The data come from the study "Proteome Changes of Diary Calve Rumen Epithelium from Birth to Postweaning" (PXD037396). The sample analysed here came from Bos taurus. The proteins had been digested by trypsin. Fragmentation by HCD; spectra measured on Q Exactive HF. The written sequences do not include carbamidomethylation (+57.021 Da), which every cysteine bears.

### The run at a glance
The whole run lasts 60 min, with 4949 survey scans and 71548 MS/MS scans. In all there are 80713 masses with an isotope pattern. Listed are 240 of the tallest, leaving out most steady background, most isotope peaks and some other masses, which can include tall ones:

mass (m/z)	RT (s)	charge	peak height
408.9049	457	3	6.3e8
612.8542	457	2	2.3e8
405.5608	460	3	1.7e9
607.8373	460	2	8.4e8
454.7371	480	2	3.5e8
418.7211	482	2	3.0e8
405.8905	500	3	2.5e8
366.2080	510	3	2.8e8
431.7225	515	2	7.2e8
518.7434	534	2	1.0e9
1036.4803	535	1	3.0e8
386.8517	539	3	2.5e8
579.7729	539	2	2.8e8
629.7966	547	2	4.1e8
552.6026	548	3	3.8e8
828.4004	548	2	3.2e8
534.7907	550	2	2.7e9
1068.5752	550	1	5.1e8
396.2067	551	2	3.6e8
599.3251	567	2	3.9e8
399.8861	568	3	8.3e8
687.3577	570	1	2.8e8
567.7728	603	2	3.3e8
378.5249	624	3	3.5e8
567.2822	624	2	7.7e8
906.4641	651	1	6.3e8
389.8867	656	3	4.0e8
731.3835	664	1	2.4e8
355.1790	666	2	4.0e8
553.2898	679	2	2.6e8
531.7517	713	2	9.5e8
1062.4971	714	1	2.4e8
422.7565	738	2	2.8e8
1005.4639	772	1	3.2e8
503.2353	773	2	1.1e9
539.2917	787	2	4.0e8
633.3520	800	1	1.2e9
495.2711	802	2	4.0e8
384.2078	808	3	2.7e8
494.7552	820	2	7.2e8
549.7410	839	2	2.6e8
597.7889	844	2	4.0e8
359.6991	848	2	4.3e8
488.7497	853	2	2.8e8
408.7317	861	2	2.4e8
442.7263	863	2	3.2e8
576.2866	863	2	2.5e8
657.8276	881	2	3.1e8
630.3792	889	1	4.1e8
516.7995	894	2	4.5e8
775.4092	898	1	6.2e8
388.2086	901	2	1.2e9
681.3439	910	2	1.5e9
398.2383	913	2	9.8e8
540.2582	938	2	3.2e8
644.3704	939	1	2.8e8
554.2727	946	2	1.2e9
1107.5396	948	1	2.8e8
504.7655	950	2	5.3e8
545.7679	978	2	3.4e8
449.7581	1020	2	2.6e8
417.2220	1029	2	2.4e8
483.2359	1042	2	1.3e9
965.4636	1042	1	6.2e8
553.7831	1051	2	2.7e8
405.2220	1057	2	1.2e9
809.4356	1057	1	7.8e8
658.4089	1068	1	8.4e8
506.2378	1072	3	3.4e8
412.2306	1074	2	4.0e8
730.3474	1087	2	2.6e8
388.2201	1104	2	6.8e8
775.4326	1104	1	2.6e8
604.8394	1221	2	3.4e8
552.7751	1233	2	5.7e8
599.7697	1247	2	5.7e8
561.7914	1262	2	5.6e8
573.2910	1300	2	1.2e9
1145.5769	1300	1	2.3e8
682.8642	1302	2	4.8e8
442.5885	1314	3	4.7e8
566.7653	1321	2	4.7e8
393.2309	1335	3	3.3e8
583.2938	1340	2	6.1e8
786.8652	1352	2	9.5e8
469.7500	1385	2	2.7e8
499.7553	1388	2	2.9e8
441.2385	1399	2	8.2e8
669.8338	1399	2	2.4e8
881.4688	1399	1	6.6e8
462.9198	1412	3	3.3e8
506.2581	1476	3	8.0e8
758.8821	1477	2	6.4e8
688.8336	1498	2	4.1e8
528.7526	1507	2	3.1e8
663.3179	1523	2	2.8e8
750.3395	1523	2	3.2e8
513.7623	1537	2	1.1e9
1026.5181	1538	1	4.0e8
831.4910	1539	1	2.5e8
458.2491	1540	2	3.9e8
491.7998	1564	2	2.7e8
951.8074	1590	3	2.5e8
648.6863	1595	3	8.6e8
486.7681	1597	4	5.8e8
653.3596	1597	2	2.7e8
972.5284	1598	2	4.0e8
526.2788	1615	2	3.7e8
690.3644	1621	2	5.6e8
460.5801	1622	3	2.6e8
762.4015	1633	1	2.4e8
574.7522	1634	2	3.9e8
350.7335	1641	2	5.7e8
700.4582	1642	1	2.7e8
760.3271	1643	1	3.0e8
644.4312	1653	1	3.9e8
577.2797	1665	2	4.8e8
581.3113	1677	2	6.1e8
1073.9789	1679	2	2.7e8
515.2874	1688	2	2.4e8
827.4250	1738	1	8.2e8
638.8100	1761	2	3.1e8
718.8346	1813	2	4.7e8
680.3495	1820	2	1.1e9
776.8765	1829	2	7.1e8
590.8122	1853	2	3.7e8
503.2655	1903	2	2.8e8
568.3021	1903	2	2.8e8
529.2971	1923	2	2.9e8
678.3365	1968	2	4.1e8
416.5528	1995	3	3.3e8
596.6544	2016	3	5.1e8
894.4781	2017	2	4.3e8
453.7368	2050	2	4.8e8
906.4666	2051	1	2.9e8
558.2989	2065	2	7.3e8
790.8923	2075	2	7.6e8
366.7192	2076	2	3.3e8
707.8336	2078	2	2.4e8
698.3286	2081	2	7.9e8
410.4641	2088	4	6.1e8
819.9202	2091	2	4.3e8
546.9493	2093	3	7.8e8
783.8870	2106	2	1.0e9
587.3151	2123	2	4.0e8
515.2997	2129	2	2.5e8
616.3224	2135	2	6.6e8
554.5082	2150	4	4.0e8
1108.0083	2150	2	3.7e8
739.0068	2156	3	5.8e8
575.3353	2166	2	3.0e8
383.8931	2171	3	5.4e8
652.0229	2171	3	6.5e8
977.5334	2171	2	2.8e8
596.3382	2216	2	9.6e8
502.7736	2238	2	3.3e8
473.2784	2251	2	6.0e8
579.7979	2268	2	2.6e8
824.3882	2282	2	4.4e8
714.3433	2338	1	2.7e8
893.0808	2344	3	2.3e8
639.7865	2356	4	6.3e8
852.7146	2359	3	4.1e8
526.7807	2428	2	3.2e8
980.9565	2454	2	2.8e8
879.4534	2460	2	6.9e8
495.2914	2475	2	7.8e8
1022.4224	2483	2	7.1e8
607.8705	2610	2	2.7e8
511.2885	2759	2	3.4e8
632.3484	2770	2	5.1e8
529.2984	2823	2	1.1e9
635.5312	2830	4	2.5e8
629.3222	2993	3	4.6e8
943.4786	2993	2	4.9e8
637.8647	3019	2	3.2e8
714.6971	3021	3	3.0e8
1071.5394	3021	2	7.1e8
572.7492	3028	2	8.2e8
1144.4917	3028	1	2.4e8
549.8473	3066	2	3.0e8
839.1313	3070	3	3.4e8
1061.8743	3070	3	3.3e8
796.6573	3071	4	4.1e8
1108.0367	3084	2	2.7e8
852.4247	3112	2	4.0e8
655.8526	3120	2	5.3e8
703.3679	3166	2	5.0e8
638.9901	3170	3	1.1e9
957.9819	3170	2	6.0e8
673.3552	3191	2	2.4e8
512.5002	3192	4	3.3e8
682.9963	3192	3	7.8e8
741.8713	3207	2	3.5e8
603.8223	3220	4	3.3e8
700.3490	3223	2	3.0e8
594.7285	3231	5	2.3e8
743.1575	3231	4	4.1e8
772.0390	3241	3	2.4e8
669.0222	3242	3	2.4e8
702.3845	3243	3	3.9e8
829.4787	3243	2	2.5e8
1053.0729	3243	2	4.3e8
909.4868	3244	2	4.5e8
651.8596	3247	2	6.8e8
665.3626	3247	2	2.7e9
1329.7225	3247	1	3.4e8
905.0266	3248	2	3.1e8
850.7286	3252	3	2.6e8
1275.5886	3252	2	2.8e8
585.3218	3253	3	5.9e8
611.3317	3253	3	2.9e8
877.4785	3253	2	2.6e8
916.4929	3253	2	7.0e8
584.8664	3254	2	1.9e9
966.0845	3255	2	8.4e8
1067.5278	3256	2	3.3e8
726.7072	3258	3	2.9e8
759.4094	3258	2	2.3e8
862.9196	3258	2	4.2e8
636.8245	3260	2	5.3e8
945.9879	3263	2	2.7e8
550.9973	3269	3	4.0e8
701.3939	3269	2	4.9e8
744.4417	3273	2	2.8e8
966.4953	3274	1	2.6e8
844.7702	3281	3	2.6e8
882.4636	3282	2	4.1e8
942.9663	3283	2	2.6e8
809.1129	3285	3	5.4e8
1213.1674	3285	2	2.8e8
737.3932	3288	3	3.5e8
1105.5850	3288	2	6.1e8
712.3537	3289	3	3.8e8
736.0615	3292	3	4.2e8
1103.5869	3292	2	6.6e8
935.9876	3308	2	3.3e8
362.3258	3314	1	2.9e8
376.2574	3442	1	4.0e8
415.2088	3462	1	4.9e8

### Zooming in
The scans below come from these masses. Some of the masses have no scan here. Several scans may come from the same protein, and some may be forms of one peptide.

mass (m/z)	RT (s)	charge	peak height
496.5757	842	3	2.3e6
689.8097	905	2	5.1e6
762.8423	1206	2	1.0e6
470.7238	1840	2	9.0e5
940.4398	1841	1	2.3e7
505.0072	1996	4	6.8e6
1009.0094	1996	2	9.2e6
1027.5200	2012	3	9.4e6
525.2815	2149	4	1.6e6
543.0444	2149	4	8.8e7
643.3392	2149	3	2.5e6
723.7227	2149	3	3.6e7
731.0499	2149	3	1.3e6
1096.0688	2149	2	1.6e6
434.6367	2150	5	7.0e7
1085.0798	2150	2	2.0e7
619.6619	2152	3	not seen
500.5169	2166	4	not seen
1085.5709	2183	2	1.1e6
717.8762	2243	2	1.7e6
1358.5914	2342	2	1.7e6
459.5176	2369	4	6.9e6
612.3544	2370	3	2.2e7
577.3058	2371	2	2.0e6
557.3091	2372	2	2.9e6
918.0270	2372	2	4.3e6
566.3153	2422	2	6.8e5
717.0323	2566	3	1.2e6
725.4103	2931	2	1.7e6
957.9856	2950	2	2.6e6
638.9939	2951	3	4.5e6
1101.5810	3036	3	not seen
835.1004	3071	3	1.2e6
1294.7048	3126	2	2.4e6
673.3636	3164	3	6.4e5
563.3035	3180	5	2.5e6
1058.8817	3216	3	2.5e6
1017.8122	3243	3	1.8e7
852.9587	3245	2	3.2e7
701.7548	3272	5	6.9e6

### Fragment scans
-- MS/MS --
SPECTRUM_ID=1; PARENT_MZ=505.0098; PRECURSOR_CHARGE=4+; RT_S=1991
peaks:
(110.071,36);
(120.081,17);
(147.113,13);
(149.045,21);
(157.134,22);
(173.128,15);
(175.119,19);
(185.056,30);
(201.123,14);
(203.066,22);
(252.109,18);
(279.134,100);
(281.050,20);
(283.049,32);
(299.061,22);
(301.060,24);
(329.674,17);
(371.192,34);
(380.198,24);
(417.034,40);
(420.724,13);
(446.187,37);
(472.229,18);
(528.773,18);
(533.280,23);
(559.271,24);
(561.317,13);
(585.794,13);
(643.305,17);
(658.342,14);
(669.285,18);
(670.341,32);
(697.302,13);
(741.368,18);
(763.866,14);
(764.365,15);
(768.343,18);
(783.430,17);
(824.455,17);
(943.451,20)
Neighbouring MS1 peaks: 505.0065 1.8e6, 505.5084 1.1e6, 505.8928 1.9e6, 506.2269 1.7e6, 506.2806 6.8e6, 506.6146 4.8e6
First choice: NHGHIVTVASVCGHGVIPY, fairly high, 90%
Matched peaks: immonium H = 110.071 | b2 = 252.109 | y2 = 279.134 | b6 2+ = 329.674 | b7-H2O 2+ = 371.192 | b7 2+ = 380.198 | b8-H2O 2+ = 420.724 | b4 = 446.187 | b5 = 559.271 | b6 = 658.342 | b7-H2O = 741.368 | b15 2+ = 763.866 | b15 2+ isotope = 764.365

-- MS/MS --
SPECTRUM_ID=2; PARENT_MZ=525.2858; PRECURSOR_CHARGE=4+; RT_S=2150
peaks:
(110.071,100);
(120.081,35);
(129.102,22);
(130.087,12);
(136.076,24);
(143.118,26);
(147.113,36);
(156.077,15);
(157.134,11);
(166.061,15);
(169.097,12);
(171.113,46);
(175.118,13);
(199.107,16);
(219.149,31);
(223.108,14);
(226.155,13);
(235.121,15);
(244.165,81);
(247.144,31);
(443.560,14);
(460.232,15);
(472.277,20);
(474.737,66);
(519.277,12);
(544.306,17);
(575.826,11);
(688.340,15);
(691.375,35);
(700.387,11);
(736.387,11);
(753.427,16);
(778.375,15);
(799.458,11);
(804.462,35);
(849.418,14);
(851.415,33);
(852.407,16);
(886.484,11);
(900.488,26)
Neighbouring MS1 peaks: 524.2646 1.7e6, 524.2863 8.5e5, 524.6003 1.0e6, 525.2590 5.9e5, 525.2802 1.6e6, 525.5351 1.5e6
First choice: VAAINHVQDIHFEAVIGHK, fairly high, 90%
Matched peaks: immonium H = 110.071 | immonium F = 120.081 | y1-H2O = 129.102 | y1-NH3 = 130.087 | a2 = 143.118 | y1 = 147.113 | b2 = 171.113 | y9 2+ = 519.277 | y10 2+ = 575.826 | y7-NH3 = 736.387 | y7 = 753.427 | y8 = 900.488

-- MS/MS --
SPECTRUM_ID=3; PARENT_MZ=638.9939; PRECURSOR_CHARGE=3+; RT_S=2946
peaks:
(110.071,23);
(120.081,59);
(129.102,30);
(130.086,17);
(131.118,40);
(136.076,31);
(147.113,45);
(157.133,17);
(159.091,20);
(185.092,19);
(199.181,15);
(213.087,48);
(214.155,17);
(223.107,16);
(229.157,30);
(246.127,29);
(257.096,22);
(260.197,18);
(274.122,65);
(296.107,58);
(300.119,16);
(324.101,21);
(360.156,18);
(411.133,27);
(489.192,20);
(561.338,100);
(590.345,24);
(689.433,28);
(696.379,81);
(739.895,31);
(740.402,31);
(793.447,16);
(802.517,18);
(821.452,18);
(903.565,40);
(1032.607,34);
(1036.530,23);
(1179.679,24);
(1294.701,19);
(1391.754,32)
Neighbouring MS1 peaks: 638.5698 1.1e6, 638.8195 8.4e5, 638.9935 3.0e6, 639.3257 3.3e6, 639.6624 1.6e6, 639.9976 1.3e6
First choice: ICYSPDFETLKPGFLK, high, 99%
Matched peaks: immonium F = 120.081 | y1-H2O = 129.102 | y1-NH3 = 130.086 | immonium Y = 136.076 | y1 = 147.113 | internal SP = 185.092 | internal PD = 213.087 | a2 = 246.127 | y2 = 260.197 | b2 = 274.122 | internal CY-CO = 296.107 | internal SPD = 300.119 | internal CY = 324.101 | internal PDF = 360.156 | internal CYS = 411.133 | y5 = 561.338 | y10 2+ = 590.345 | y6 = 689.433 | y12 2+ = 696.379 | y13 2+ = 739.895 | y13 2+ isotope = 740.402 | y7 = 802.517 | y8 = 903.565 | y9 = 1032.607 | y10 = 1179.679 | y11 = 1294.701 | y12 = 1391.754

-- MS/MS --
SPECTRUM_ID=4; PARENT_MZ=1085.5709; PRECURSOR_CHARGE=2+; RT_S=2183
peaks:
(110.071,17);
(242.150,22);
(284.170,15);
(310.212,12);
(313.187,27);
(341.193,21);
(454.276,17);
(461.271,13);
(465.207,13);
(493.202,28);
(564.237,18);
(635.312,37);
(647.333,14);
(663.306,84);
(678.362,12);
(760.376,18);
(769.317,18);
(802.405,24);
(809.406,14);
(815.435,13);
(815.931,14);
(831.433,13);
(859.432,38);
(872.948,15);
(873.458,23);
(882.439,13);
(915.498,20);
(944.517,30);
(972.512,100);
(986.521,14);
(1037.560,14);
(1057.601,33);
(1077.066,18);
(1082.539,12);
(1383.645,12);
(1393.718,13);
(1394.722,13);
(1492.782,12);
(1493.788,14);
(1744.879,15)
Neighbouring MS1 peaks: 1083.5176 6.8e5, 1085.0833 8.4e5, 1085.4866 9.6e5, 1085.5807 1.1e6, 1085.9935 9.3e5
First choice: AVAAIN(deam)HVQDIHFEAVIGHK, high, 98%
Matched peaks: immonium H = 110.071 | b3 = 242.150 | y2 = 284.170 | b4 = 313.187 | y3 = 341.193 | y4 = 454.276 | b7 = 678.362 | b15 2+ = 809.406 | y14 2+ = 815.435 | y14 2+ isotope = 815.931 | y15 2+ = 872.948 | y15 2+ isotope = 873.458 | b17 2+ = 915.498 | y9 = 1037.560 | prec-NH3 2+ = 1077.066 | y12 = 1393.718 | y12 isotope = 1394.722 | y13 = 1492.782 | y13 isotope = 1493.788 | y15 = 1744.879

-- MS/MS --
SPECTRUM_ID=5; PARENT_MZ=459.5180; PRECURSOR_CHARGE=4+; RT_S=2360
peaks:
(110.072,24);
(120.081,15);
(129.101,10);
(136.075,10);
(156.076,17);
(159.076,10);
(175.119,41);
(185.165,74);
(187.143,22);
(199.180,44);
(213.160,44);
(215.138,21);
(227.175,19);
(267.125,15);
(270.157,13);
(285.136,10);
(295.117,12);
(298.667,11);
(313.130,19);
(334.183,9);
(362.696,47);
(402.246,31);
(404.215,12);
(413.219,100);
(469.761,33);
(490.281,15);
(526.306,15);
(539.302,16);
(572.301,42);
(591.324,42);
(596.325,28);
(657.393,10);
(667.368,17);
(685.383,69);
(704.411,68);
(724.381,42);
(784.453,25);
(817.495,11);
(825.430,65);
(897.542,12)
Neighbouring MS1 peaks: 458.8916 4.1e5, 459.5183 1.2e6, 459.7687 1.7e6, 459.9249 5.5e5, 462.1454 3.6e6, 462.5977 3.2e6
First choice: KSVAGEIVLITGAGHGIGR, high, 99%
Matched peaks: immonium H = 110.072 | internal TG = 159.076 | y1 = 175.119 | internal IV-CO = 185.165 | internal IT-CO = 187.143 | internal LI-CO = 199.180 | internal IV = 213.160 | internal IT = 215.138 | internal LI = 227.175 | y5 2+ = 270.157 | y6 2+ = 298.667 | y7 2+ = 334.183 | y8 2+ = 362.696 | y4 = 402.246 | y9-H2O 2+ = 404.215 | y9 2+ = 413.219 | y10 2+ = 469.761 | y11 2+ = 526.306 | y5 = 539.302 | b6 = 572.301 | y6 = 596.325 | a7 = 657.393 | y7 = 667.368 | b7 = 685.383 | y8 = 724.381 | b8 = 784.453 | y9 = 825.430 | b9 = 897.542

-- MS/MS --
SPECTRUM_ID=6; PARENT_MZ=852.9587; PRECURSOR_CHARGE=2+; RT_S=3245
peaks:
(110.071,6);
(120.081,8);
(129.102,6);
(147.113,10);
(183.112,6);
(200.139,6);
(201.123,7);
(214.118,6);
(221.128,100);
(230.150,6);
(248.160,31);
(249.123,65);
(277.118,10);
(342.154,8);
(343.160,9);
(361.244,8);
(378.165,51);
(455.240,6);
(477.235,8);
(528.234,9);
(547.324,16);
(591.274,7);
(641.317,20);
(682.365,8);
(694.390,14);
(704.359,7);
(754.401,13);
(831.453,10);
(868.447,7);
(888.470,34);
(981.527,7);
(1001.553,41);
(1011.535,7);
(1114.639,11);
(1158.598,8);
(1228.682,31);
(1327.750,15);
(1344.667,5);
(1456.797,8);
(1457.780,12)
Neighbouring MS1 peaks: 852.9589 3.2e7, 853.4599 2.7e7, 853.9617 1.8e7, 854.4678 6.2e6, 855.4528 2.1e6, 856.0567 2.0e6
First choice: TFEVNILGHFWITK, high, 99%
Matched peaks: immonium H = 110.071 | immonium F = 120.081 | y1-H2O = 129.102 | y1 = 147.113 | internal VN = 214.118 | a2 = 221.128 | y2-H2O = 230.150 | y2 = 248.160 | b2 = 249.123 | internal FE = 277.118 | internal GHF = 342.154 | internal EVN = 343.160 | y3 = 361.244 | b3 = 378.165 | internal LGHF = 455.240 | b4 = 477.235 | internal GHFW = 528.234 | y4 = 547.324 | b5 = 591.274 | y5 = 694.390 | b6 = 704.359 | y6 = 831.453 | y7 = 888.470 | y8 = 1001.553 | b9 = 1011.535 | y9 = 1114.639 | b10 = 1158.598 | y10 = 1228.682 | y11 = 1327.750 | b11 = 1344.667 | y12 = 1456.797

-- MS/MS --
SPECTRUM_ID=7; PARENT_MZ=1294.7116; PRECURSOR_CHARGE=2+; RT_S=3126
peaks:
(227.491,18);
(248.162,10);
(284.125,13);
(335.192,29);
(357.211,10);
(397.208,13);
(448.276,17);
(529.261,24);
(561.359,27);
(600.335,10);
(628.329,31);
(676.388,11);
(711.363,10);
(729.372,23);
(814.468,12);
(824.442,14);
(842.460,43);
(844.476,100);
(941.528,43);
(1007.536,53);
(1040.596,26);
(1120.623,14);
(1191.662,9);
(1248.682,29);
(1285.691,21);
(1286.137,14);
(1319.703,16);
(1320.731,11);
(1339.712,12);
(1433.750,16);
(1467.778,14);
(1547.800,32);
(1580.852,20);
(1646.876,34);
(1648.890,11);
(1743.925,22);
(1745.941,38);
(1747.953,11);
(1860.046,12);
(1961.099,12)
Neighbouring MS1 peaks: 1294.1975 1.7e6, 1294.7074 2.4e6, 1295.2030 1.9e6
First choice: KEVGDVTIVVNNAGAIYPADLLSTK with an M+1 precursor, high, 99%
Matched peaks: y2 = 248.162 | internal PAD = 284.125 | y3 = 335.192 | b3 = 357.211 | b4-NH3 = 397.208 | y4 = 448.276 | b5 = 529.261 | y5 = 561.359 | a6 = 600.335 | b6 = 628.329 | y6 = 676.388 | b7-H2O = 711.363 | b7 = 729.372 | a8 = 814.468 | b8-H2O = 824.442 | b8 = 842.460 | y8 = 844.476 | b9 = 941.528 | y9 = 1007.536 | b10 = 1040.596 | y10 = 1120.623 | y11 = 1191.662 | y12 = 1248.682 | prec-NH3 2+ = 1285.691 | b13 = 1339.712 | y14 = 1433.750 | b15 = 1467.778 | y15 = 1547.800 | b16 = 1580.852 | y16 = 1646.876 | b17 = 1743.925 | y17 = 1745.941

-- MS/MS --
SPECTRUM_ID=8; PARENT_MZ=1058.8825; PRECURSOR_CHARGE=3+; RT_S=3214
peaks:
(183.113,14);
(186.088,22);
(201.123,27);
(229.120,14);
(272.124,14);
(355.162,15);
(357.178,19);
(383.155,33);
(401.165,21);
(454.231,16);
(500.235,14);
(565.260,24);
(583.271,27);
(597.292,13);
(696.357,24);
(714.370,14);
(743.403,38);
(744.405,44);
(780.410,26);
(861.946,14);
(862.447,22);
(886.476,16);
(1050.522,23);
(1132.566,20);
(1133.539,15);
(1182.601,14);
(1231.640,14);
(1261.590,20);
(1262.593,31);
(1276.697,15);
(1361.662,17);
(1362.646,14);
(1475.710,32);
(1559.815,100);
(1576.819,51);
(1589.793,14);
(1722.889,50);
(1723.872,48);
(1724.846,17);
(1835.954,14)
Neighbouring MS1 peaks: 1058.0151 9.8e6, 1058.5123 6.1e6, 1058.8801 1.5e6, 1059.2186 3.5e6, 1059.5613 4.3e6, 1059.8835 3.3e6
First choice: EVGDVTIVVNNAGAIYPADLLSTKDEEITK, fairly high, 90%
Matched peaks: internal NA = 186.088 | a2 = 201.123 | b2 = 229.120 | internal VGD = 272.124 | b4-H2O = 383.155 | b4 = 401.165 | b5 = 500.235 | b6-H2O = 583.271 | y12 2+ = 696.357 | b7 = 714.370 | y14 2+ = 780.410 | y15 2+ = 861.946 | y7 = 862.447 | y9 = 1050.522 | y11 = 1276.697 | y14 = 1559.815 | y15 = 1722.889 | y16 = 1835.954

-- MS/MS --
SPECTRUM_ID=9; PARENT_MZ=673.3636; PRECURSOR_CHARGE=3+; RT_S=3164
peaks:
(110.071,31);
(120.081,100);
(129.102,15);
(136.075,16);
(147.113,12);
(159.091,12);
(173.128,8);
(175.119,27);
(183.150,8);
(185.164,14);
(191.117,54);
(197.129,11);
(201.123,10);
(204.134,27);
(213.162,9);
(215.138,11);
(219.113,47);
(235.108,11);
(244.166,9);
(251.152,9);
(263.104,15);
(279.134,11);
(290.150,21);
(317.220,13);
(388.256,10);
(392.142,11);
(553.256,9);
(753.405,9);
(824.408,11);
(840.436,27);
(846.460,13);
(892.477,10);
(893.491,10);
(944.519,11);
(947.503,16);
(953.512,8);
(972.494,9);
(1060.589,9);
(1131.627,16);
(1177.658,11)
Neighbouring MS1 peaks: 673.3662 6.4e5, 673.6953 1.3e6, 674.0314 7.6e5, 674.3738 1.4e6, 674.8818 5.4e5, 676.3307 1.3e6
First choice: FAAVGFHR(cit)ALTSELEALGK, fairly high, 85%; FAAVGFHRALTSELEALGK with an M+1 precursor, very low, 5%
The extra dalton could be deamidation or an isotope peak.
Matched peaks under the best match: immonium H = 110.071 | immonium F = 120.081 | y1-H2O = 129.102 | y1 = 147.113 | a2 = 191.117 | internal LT-H2O = 197.129 | y2 = 204.134 | internal LT = 215.138 | b2 = 219.113 | b3 = 290.150 | y3 = 317.220 | y4 = 388.256 | y8 = 846.460 | y9 = 947.503 | y10 = 1060.589 | y11 = 1131.627

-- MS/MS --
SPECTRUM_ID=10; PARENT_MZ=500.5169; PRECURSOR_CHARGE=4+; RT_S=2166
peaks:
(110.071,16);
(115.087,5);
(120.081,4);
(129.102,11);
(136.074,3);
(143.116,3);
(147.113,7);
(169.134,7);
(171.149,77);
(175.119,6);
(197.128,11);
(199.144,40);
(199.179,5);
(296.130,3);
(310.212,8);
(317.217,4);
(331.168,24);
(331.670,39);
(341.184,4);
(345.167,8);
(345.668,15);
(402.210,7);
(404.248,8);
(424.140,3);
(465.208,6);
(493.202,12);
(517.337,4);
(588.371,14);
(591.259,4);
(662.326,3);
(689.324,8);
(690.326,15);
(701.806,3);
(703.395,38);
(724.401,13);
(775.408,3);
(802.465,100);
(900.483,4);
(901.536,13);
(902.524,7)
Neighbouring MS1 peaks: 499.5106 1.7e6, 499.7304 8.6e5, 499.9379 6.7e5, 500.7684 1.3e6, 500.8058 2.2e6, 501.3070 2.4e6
First choice: unknown

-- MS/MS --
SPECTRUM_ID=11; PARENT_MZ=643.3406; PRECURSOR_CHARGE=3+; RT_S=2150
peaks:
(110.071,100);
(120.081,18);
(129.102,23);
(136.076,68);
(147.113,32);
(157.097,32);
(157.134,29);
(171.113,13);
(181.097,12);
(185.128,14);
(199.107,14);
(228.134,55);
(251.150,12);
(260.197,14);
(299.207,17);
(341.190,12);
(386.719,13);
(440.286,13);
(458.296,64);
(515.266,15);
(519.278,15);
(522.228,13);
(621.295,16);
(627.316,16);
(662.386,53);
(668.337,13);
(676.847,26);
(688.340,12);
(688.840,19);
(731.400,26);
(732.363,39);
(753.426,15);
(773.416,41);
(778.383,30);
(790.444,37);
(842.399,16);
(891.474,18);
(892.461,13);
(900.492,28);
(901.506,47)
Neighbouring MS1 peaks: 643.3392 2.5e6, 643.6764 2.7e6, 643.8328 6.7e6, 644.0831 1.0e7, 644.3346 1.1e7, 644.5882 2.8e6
Relative to scan 2, the neutral mass is about 170.11 Da lighter. The two peak together, so the shorter may have broken off the longer in the ion source. Recurring here: scan 2's y1, y7, y8 and y9 2+.
First choice: AINHVQDIHFEAVIGHK, high, 99%
Matched peaks: immonium H = 110.071 | immonium F = 120.081 | y1-H2O = 129.102 | y1 = 147.113 | a2 = 157.134 | b2 = 185.128 | y3 = 341.190 | y9 2+ = 519.278 | b12 2+ = 688.340 | y12-NH3 2+ = 688.840 | y7 = 753.426 | b7 = 778.383 | b8 = 891.474 | y8 = 900.492

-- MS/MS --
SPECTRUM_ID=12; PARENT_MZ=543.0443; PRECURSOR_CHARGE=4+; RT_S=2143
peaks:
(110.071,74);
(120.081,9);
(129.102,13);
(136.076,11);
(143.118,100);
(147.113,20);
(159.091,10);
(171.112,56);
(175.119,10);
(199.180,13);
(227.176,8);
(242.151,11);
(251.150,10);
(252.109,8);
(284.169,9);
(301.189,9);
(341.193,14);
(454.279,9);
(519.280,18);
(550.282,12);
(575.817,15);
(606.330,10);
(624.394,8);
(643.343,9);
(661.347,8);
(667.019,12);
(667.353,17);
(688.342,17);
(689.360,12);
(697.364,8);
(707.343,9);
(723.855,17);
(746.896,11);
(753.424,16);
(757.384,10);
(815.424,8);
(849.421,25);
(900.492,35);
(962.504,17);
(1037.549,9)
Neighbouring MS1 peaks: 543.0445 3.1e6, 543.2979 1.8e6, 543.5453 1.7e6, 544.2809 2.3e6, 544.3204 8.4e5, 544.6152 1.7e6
Compared with scan 4, this peptide measures about 0.98 Da lighter. Recurring here: scan 4's b3, y2, y3, y4, y9 and y14 2+.
First choice: AVAAINHVQDIHFEAVIGHK, high, 99%
Matched peaks: immonium H = 110.071 | immonium F = 120.081 | y1-H2O = 129.102 | a2 = 143.118 | y1 = 147.113 | b2 = 171.112 | b3 = 242.151 | internal IH = 251.150 | internal NH = 252.109 | y2 = 284.169 | y3 = 341.193 | y4 = 454.279 | y9 2+ = 519.280 | y10 2+ = 575.817 | y17 3+ = 643.343 | y18 3+ = 667.019 | y18 3+ isotope = 667.353 | y12 2+ = 697.364 | y13 2+ = 746.896 | y7 = 753.424 | y14 2+ = 815.424 | y8 = 900.492 | y9 = 1037.549

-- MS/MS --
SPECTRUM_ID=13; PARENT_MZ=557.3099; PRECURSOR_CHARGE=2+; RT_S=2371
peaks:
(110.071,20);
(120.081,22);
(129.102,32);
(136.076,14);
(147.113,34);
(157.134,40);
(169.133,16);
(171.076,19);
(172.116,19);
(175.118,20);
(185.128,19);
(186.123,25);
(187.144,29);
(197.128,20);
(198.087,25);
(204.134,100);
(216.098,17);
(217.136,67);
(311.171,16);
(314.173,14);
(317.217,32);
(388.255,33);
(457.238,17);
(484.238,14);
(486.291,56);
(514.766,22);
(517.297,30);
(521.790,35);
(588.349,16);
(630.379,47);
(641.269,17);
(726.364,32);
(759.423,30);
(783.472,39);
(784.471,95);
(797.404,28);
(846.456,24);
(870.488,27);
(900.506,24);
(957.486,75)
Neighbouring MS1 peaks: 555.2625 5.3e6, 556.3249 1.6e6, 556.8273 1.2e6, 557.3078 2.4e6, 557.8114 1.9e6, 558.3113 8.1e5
Against scan 9, this peptide measures about 904.46 Da lighter. Shared peaks include scan 9's y1, y2, y3, y4 and y8.
First choice: ALT(-h2o)SELEALGK, fairly high, 90%
Matched peaks: y1-H2O = 129.102 | y1 = 147.113 | a2 = 157.134 | b2 = 185.128 | y2-H2O = 186.123 | y2 = 204.134 | internal LEA = 314.173 | y3 = 317.217 | y4 = 388.255 | b5 = 484.238 | y5 = 517.297 | y10 2+ = 521.790 | y6 = 630.379 | b7 = 726.364 | y7 = 759.423 | b8 = 797.404 | y8 = 846.456

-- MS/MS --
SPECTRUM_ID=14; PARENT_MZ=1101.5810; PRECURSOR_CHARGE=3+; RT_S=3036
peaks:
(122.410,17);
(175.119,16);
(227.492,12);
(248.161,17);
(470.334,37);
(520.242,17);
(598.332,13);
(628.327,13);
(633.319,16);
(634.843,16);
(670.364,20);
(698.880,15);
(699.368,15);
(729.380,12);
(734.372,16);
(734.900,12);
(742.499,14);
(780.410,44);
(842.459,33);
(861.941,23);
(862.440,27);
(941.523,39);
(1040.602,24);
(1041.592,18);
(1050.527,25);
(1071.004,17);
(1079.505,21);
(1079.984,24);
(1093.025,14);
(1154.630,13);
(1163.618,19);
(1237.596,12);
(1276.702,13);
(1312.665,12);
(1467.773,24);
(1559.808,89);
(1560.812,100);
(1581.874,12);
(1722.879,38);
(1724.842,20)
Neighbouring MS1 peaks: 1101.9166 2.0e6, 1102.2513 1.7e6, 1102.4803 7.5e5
Compared with scan 8, this peptide measures about 128.10 Da heavier. Recurring here: that scan's y7, y9, y11, y14, y14 2+, y15 and y15 2+. Moved by the same mass: that scan's b5 to 628.327 (b6 here), b7 to 842.459 (b8 here).
First choice: KEVGDVTIVVNNAGAIYPADLLSTKDEEITK, high, 99%
Matched peaks: y2 = 248.161 | b6 = 628.327 | b12 2+ = 634.843 | b13 2+ = 670.364 | b14 2+ = 698.880 | b7 = 729.380 | y14 2+ = 780.410 | b8 = 842.459 | y15 2+ = 861.941 | y7 = 862.440 | b9 = 941.523 | b10 = 1040.602 | y9 = 1050.527 | b11 = 1154.630 | y10 = 1163.618 | y11 = 1276.702 | b15 = 1467.773 | y14 = 1559.808 | y14 isotope = 1560.812 | y15 = 1722.879

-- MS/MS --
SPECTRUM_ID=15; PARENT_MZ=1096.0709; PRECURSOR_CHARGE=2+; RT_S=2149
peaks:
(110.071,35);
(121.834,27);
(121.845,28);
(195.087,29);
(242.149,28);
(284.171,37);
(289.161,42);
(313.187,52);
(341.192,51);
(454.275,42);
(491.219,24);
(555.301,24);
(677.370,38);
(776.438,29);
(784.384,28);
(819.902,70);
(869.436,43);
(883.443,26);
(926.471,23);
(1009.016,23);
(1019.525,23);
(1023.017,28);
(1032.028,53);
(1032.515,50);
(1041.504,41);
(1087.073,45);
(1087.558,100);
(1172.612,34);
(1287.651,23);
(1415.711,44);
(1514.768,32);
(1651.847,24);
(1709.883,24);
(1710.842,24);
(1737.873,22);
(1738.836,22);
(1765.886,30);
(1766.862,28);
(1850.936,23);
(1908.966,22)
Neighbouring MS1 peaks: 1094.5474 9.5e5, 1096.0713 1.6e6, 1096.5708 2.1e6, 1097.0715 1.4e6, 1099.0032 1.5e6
Compared with scan 12, the neutral mass is about 21.98 Da heavier. Shared peaks include scan 12's b3, y2, y3 and y4.
First choice: AVAAINHVQDIHFEAVIGHK, carrying a sodium ion in place of a proton (+21.982 Da) at an undetermined site, fairly high, 90%
Matched peaks: immonium H = 110.071 | internal GH = 195.087 | b3 = 242.149 | y2 = 284.171 | b4 = 313.187 | y3 = 341.192 | y4 = 454.275 | b7 = 677.370 | b8 = 776.438 | b14 2+ = 784.384 | b15 2+ = 819.902 | b16 2+ = 869.436 | y15 2+ = 883.443 | b10 = 1019.525 | b19 2+ = 1023.017 | prec-H2O 2+ = 1087.073 | prec-NH3 2+ = 1087.558 | y10 = 1172.612 | y11 = 1287.651 | y12 = 1415.711 | y13 = 1514.768 | y14 = 1651.847 | b16 = 1737.873 | y15 = 1765.886 | b17 = 1850.936

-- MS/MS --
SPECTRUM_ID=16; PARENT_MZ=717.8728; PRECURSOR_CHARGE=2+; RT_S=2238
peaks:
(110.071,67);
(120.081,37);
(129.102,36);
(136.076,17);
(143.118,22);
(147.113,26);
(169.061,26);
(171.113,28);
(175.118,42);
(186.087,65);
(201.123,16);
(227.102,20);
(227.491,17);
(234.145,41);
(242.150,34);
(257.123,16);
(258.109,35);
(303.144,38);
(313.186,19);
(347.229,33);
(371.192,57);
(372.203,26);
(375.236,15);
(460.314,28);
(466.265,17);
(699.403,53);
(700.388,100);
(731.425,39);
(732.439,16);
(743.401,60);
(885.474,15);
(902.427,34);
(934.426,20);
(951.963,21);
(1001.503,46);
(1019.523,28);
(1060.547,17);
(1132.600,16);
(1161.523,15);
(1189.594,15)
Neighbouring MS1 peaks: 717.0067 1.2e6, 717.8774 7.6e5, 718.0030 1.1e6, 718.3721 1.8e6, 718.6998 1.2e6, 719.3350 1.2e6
First choice: AVAAINHVQDIHF, low, 45%
Matched peaks: immonium H = 110.071 | immonium F = 120.081 | a2 = 143.118 | b2 = 171.113 | b3 = 242.150 | y2 = 303.144 | b4 = 313.186 | b10 = 1019.523 | b11 = 1132.600

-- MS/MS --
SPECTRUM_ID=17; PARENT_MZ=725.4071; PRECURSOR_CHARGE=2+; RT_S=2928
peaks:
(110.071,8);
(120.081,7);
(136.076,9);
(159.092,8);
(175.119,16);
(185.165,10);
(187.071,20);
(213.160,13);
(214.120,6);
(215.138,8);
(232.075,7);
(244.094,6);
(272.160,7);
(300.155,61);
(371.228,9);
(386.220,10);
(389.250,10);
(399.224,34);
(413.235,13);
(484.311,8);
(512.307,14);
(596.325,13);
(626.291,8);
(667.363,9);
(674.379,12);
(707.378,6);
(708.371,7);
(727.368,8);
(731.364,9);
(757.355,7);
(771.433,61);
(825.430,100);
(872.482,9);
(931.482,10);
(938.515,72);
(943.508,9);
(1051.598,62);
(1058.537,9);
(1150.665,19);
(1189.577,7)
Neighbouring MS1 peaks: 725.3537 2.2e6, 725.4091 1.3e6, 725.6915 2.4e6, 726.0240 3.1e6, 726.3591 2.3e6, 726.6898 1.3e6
Against scan 5, this peptide measures about 385.24 Da lighter. The peaks in common include scan 5's y1, y6, y7 and y9. Moved by the same mass: scan 5's b9 to 512.307 (b5 here).
First choice: GEIVLITGAGHGIGR, high, 99%
Matched peaks: immonium H = 110.071 | y1 = 175.119 | internal IV-CO = 185.165 | b2 = 187.071 | internal IV = 213.160 | internal IT = 215.138 | a3 = 272.160 | b3 = 300.155 | a4 = 371.228 | b4 = 399.224 | a5 = 484.311 | b5 = 512.307 | y6 = 596.325 | y7 = 667.363 | y9 = 825.430 | y10 = 938.515 | y11 = 1051.598 | y12 = 1150.665

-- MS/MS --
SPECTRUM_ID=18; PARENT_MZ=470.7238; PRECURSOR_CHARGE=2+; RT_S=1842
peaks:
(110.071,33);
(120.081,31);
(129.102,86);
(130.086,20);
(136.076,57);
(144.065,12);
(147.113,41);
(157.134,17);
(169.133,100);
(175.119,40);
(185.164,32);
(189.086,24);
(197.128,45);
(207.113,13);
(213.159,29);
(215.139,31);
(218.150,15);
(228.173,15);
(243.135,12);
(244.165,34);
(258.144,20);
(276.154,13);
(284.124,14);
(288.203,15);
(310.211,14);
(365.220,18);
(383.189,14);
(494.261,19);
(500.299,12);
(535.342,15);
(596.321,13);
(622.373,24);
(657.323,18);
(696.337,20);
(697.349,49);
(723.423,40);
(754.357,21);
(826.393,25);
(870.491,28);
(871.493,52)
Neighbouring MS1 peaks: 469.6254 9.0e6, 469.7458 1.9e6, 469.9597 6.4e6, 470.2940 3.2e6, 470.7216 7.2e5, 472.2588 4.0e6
First choice: (pyro)-QTAYEFAK, high, 99%
Matched peaks: immonium F = 120.081 | y1-H2O = 129.102 | y1-NH3 = 130.086 | immonium Y = 136.076 | y1 = 147.113 | y2 = 218.150 | b3 = 284.124 | y3 = 365.220 | y4 = 494.261 | y5 = 657.323

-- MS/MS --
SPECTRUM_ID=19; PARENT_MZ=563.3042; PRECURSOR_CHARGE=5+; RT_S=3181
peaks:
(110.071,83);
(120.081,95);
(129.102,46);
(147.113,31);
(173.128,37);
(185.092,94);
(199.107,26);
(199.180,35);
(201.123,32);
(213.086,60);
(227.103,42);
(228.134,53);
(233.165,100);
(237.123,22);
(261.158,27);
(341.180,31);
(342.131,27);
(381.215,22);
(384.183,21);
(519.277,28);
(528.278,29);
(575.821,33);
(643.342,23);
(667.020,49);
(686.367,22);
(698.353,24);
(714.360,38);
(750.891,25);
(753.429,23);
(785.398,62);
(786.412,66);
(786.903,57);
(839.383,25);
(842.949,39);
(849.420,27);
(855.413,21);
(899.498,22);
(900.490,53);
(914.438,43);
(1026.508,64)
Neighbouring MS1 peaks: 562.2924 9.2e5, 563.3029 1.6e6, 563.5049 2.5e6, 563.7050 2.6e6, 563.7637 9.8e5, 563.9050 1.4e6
Compared with scan 12, this peptide measures about 643.34 Da heavier. Recurring here: that scan's y1, y7, y8, y9 2+ and y10 2+.
First choice: FLPERAVAAIN(deam)HVQDIHFEAVIGHK, low, 50%; FLPERAVAAINHVQDIHFEAVIGHK with an M+1 precursor, very low, 30%; FLPERAVAAINHVQ(deam)DIHFEAVIGHK, very low, 10%
The extra dalton could be deamidation or an isotope peak.
Matched peaks under the best match: immonium H = 110.071 | immonium F = 120.081 | y1-H2O = 129.102 | y1 = 147.113 | a2 = 233.165 | b2 = 261.158 | y9 2+ = 519.277 | y10 2+ = 575.821 | y7 = 753.429 | y8 = 900.490

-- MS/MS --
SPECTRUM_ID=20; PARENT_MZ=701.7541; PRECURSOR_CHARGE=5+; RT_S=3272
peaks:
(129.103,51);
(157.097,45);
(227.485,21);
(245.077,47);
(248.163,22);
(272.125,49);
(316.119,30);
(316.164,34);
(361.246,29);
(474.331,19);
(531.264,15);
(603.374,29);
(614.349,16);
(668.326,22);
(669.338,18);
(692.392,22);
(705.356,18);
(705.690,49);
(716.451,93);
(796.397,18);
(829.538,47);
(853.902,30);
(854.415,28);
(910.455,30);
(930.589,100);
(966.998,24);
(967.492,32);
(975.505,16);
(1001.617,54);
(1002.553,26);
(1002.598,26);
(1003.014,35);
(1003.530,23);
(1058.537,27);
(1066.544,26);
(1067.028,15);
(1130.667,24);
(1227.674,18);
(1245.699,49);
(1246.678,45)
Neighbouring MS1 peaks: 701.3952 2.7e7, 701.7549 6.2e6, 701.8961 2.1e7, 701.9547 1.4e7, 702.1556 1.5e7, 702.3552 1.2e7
First choice: MALIQMGSVEEAIQALIDLHNHDLGENHHLR, low, 60%
Matched peaks: b3 = 316.164 | y13 3+ = 531.264 | y13 2+ = 796.397 | y14 2+ = 853.902 | y15 2+ = 910.455 | y16 2+ = 966.998 | y16 2+ isotope = 967.492 | y8 = 975.505 | y18 2+ = 1066.544
Another precursor seems to contribute: GVDEATIIEILTK, 2+, precursor 701.40. Ions: b2 = 157.097 | y2 = 248.163 | b3 = 272.125 | y3 = 361.246 | y4 = 474.331 | y5 = 603.374 | y6 = 716.451 | y7 = 829.538 | y8 = 930.589 | y9 = 1001.617 | y10 = 1130.667 | y11 = 1245.699

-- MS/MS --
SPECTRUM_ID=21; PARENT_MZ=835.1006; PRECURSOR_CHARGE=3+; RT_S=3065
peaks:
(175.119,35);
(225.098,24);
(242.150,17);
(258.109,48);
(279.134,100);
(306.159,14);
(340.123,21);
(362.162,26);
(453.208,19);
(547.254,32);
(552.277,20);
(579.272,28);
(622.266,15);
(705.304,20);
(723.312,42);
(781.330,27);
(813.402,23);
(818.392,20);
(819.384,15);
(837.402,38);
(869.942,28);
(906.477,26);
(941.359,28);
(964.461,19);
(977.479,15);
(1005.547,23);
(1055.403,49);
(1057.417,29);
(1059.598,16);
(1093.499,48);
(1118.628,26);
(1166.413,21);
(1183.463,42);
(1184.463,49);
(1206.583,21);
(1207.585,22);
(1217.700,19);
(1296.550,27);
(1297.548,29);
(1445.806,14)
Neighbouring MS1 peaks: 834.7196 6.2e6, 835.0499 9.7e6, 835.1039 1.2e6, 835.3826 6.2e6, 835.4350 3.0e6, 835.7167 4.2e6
First choice: NHGHIVTVASVCGHGVIPYLIPY, low, 60%
Matched peaks: y2 = 279.134 | b16 2+ = 813.402 | b17 2+ = 869.942

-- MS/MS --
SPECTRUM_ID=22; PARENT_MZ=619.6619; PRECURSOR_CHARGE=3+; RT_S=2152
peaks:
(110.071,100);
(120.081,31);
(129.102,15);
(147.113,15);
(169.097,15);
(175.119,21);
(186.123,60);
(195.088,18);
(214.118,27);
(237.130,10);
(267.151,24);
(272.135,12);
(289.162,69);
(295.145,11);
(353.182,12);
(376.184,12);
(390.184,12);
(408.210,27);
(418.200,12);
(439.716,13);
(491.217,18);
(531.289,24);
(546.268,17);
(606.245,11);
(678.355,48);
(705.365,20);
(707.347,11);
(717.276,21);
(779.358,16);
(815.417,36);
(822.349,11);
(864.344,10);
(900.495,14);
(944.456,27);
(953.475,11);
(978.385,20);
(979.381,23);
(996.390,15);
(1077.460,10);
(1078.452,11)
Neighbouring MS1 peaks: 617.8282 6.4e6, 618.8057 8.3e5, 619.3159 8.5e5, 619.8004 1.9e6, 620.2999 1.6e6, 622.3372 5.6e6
Relative to scan 11, the neutral mass is about 71.04 Da lighter. Recurring here: scan 11's y1 and y8. Moved by the same mass: that scan's b7 to 707.347 (b6 here).
First choice: INHVQDIHFEAVIGHK, medium, 70%
Matched peaks: immonium H = 110.071 | immonium F = 120.081 | y1-H2O = 129.102 | y1 = 147.113 | b6 = 707.347 | y14 2+ = 815.417 | y8 = 900.495

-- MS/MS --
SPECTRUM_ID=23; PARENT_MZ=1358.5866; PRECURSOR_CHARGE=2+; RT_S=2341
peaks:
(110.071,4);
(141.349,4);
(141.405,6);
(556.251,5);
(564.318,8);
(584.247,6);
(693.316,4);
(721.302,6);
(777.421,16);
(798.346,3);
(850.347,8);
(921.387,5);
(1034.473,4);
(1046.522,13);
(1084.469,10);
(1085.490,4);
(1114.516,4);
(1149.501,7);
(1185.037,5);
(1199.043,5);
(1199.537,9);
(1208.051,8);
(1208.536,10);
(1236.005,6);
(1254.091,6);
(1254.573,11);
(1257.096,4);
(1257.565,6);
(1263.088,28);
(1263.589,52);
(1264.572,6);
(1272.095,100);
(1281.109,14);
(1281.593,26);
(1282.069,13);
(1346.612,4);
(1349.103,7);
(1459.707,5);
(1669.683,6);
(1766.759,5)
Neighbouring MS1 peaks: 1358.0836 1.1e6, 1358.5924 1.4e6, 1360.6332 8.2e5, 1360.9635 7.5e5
First choice: not identified

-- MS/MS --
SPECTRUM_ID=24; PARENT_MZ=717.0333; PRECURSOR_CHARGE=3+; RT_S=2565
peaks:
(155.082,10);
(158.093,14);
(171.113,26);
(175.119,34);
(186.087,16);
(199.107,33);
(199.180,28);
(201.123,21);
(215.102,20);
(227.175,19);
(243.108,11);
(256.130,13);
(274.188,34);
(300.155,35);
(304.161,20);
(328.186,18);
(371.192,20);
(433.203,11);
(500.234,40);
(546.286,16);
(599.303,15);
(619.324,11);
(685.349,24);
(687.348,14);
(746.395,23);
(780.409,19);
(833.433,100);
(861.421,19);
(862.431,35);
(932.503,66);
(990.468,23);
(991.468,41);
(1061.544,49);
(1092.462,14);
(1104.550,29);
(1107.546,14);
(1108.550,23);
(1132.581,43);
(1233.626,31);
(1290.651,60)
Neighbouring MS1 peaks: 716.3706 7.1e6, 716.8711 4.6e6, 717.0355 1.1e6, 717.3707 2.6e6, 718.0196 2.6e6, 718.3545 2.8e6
First choice: NAGAIYPADLLSTKDEEITK, low, 60%
Matched peaks: a2 = 158.093 | b2 = 186.087 | b3 = 243.108 | y5 = 619.324 | b7 = 687.348 | y14 2+ = 780.409

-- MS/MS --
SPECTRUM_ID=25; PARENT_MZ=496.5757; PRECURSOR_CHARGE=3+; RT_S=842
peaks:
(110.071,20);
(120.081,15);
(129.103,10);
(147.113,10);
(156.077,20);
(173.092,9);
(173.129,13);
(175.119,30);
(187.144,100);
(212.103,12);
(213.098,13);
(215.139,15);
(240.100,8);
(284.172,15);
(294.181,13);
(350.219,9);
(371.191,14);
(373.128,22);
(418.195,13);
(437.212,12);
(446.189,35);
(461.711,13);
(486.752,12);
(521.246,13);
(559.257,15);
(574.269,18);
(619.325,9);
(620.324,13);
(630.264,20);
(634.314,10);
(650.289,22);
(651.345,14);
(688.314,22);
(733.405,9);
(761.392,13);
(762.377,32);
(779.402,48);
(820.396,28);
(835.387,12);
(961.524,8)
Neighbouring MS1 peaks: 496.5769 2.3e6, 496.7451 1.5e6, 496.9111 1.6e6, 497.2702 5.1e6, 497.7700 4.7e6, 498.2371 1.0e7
First choice: NHGHIVTVASVCGH, fairly high, 85%
Matched peaks: immonium H = 110.071 | y1 = 156.077 | y2 = 213.098 | b7-H2O 2+ = 371.191 | y3 = 373.128 | a4 = 418.195 | b4 = 446.189 | y6 = 630.264

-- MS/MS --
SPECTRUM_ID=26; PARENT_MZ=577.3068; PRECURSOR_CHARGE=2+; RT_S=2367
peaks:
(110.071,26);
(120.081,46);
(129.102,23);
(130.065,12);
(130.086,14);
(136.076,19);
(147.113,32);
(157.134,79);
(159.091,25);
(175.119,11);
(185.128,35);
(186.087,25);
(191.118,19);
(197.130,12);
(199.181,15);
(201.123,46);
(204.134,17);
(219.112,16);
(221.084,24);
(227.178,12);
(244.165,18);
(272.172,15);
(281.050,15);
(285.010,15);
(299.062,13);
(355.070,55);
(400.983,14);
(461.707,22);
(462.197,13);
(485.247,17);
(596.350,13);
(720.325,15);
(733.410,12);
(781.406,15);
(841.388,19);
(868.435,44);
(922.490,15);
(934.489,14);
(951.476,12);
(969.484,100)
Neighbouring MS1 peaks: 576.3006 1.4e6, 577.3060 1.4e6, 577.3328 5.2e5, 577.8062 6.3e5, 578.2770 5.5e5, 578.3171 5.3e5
Relative to scan 13, the neutral mass is about 39.99 Da heavier. Shared peaks include scan 13's b2, y1 and y2.
First choice: ALTSELEALGK, carrying a sodium ion in place of a proton (+21.982 Da) at an undetermined site, fairly high, 90%
Matched peaks: y1-H2O = 129.102 | y1-NH3 = 130.086 | y1 = 147.113 | a2 = 157.134 | b2 = 185.128 | y2 = 204.134 | y9 2+ = 485.247 | y7 = 781.406 | y8 = 868.435 | y9-H2O = 951.476 | y9 = 969.484

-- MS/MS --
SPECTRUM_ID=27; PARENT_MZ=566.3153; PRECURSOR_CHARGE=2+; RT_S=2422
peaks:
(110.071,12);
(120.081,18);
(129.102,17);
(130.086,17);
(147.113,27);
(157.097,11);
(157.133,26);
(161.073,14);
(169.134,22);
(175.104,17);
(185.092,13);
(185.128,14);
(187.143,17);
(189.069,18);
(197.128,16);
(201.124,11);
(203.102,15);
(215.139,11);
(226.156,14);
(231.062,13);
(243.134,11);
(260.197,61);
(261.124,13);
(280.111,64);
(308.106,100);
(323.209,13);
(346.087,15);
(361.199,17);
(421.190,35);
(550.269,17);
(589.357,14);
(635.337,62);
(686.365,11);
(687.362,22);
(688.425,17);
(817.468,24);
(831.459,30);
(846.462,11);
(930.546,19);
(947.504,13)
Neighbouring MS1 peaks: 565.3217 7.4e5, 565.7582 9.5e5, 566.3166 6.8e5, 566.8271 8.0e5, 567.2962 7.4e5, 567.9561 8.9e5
Relative to scan 13, the neutral mass is about 18.01 Da heavier. The peaks in common include that scan's b2, y1 and y8.
First choice: ALTSELEALGK, fairly high, 90%
Matched peaks: y1-H2O = 129.102 | y1-NH3 = 130.086 | y1 = 147.113 | a2 = 157.133 | b2 = 185.128 | y8 = 846.462 | y9 = 947.504

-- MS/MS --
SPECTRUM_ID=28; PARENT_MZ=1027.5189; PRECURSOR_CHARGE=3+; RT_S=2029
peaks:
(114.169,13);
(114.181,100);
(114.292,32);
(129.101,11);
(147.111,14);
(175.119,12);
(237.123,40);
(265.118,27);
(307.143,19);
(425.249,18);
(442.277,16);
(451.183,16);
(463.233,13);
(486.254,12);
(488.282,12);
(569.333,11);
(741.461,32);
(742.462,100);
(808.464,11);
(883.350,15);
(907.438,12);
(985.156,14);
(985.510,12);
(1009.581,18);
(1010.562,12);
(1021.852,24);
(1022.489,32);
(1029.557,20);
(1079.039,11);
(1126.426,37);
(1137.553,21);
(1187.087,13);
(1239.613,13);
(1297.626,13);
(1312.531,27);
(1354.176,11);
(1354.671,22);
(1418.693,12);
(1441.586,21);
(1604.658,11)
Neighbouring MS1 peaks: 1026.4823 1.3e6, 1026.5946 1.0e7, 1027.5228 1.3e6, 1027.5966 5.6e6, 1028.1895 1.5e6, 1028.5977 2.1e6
First choice: KLGATTHVFVVDCSNREEIYSSVNQVK, low, 60%
Matched peaks: y1-H2O = 129.101 | y1 = 147.111 | y4 = 488.282 | b8 = 808.464 | y8-NH3 = 907.438 | prec-NH3 3+ = 1021.852 | b18 2+ = 1022.489 | b19 2+ = 1079.039 | b24 2+ = 1354.176 | b24 2+ isotope = 1354.671
Another precursor seems to contribute: TYADYESVNECMEGVCK, 2+, precursor 1027.91. Ions: b2 = 265.118 | y2 = 307.143 | b4 = 451.183 | y4 = 463.233 | y9 = 1126.426 | y11 = 1312.531

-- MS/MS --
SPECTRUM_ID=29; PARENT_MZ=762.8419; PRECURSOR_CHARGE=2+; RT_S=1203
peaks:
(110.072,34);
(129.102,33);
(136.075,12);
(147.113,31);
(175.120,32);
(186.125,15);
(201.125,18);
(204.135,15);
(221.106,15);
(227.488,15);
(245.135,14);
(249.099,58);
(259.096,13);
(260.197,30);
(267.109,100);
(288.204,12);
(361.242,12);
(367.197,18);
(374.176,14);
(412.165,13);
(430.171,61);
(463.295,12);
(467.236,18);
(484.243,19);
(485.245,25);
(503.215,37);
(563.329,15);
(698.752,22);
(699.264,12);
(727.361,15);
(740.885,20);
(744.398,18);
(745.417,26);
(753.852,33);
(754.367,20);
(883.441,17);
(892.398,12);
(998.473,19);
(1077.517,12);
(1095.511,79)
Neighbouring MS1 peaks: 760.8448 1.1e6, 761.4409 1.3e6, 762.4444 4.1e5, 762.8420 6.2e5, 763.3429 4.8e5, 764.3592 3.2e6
First choice: EHYPN(deam)GVCTVYGK, high, 98%
Matched peaks: immonium H = 110.072 | y1-H2O = 129.102 | immonium Y = 136.075 | y1 = 147.113 | y2-H2O = 186.125 | internal TV = 201.125 | y2 = 204.135 | b2-H2O = 249.099 | b2 = 267.109 | y3 = 367.197 | b3-H2O = 412.165 | b3 = 430.171 | b6 = 699.264 | prec-H2O 2+ = 753.852 | y8 = 883.441 | y9 = 998.473 | y10-H2O = 1077.517 | y10 = 1095.511

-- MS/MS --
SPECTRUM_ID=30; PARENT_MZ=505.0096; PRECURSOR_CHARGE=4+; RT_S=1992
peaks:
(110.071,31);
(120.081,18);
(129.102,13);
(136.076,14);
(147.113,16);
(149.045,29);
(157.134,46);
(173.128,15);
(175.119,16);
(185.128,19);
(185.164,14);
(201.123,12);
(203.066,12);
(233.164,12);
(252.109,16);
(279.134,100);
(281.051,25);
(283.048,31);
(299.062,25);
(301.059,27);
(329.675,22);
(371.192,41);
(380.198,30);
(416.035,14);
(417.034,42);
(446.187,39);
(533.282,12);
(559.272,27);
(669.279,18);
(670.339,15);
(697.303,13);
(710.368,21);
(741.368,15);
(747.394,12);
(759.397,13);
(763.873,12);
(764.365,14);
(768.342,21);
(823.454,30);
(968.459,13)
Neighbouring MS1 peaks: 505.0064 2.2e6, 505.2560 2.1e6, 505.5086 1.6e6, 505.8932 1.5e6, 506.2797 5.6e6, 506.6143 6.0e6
The same precursor as scan 1 and at about the same time. Recurring here: scan 1's b2, b4, b5, b6 2+, b7 2+, b15 2+ and y2.
First choice: NHGHIVTVASVCGHGVIPY, fairly high, 90%
Matched peaks: immonium H = 110.071 | immonium Y = 136.076 | b2 = 252.109 | y2 = 279.134 | b6 2+ = 329.675 | b7-H2O 2+ = 371.192 | b7 2+ = 380.198 | b4 = 446.187 | b5 = 559.272 | b7 = 759.397 | b15 2+ = 763.873

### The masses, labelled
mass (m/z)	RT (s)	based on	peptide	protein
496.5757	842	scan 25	NHGHIVTVASVCGH	HSD17B13
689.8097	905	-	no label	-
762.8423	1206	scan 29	EHYPN(deam)GVCTVYGK	CAPZA2
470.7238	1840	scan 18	(pyro)-QTAYEFAK	HSD17B13
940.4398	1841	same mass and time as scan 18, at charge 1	(pyro)-QTAYEFAK	HSD17B13
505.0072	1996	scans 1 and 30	NHGHIVTVASVCGHGVIPY	HSD17B13
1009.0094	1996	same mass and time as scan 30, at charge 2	NHGHIVTVASVCGHGVIPY	HSD17B13
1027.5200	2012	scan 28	KLGATTHVFVVDCSNREEIYSSVNQVK (uncertain)	HSD17B13, if the peptide is right
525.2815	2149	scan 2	VAAINHVQDIHFEAVIGHK	HSD17B13
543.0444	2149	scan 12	AVAAINHVQDIHFEAVIGHK	HSD17B13
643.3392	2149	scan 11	AINHVQDIHFEAVIGHK	HSD17B13
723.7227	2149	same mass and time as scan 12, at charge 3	AVAAINHVQDIHFEAVIGHK	HSD17B13
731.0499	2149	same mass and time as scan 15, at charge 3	AVAAINHVQDIHFEAVIGHK and a sodium ion in place of a proton (+21.982 Da), position not fixed by the fragments	HSD17B13
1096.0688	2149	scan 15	AVAAINHVQDIHFEAVIGHK plus a sodium ion in place of a proton (+21.982 Da), site not determined	HSD17B13
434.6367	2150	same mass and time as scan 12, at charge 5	AVAAINHVQDIHFEAVIGHK	HSD17B13
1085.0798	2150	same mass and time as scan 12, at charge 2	AVAAINHVQDIHFEAVIGHK	HSD17B13
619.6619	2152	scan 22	INHVQDIHFEAVIGHK (uncertain)	HSD17B13, if the peptide is right
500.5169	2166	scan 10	no label	-
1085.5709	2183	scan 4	AVAAIN(deam)HVQDIHFEAVIGHK	HSD17B13
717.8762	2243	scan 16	AVAAINHVQDIHF (only a guess)	HSD17B13, if the peptide is right
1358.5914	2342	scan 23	no label	-
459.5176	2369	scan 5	KSVAGEIVLITGAGHGIGR	HSD17B13
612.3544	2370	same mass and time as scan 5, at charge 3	KSVAGEIVLITGAGHGIGR	HSD17B13
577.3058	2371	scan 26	ALTSELEALGK plus a sodium ion in place of a proton (+21.982 Da), site not determined	HSD17B13
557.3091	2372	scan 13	ALT(-h2o)SELEALGK	HSD17B13
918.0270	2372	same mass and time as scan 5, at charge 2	KSVAGEIVLITGAGHGIGR	HSD17B13
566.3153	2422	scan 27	ALTSELEALGK	HSD17B13
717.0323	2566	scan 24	NAGAIYPADLLSTKDEEITK (uncertain)	HSD17B13, if the peptide is right
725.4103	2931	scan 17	GEIVLITGAGHGIGR	HSD17B13
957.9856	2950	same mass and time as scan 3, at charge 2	ICYSPDFETLKPGFLK	GSTM1
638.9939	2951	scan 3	ICYSPDFETLKPGFLK	GSTM1
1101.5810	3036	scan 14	KEVGDVTIVVNNAGAIYPADLLSTKDEEITK	HSD17B13
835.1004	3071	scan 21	NHGHIVTVASVCGHGVIPYLIPY (uncertain)	HSD17B13, if the peptide is right
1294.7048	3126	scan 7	KEVGDVTIVVNNAGAIYPADLLSTK with an M+1 precursor	HSD17B13
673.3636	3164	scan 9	FAAVGFHR(cit)ALTSELEALGK	HSD17B13
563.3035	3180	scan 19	FLPERAVAAIN(deam)HVQDIHFEAVIGHK (uncertain)	HSD17B13
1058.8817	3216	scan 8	EVGDVTIVVNNAGAIYPADLLSTKDEEITK	HSD17B13
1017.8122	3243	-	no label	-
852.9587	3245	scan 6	TFEVNILGHFWITK	HSD17B13
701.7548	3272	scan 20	MALIQMGSVEEAIQALIDLHNHDLGENHHLR (uncertain)	PTBP1, if the peptide is right

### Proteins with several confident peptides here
- Scans 1, 2, 4, 5, 6, 7, 8, 9, 11, 12, 13, 14, 15, 17, 18, 19, 25, 26, 27 and 30: 15 peptides of 17beta-estradiol 17-dehydrogenase (HSD17B13, Q29RS1). These scans cover residues 32-58, 109-153, 163-181, 190-208 and 272-296 of its 300 residues. Scans 16, 21, 22, 24 and 28 may belong here too.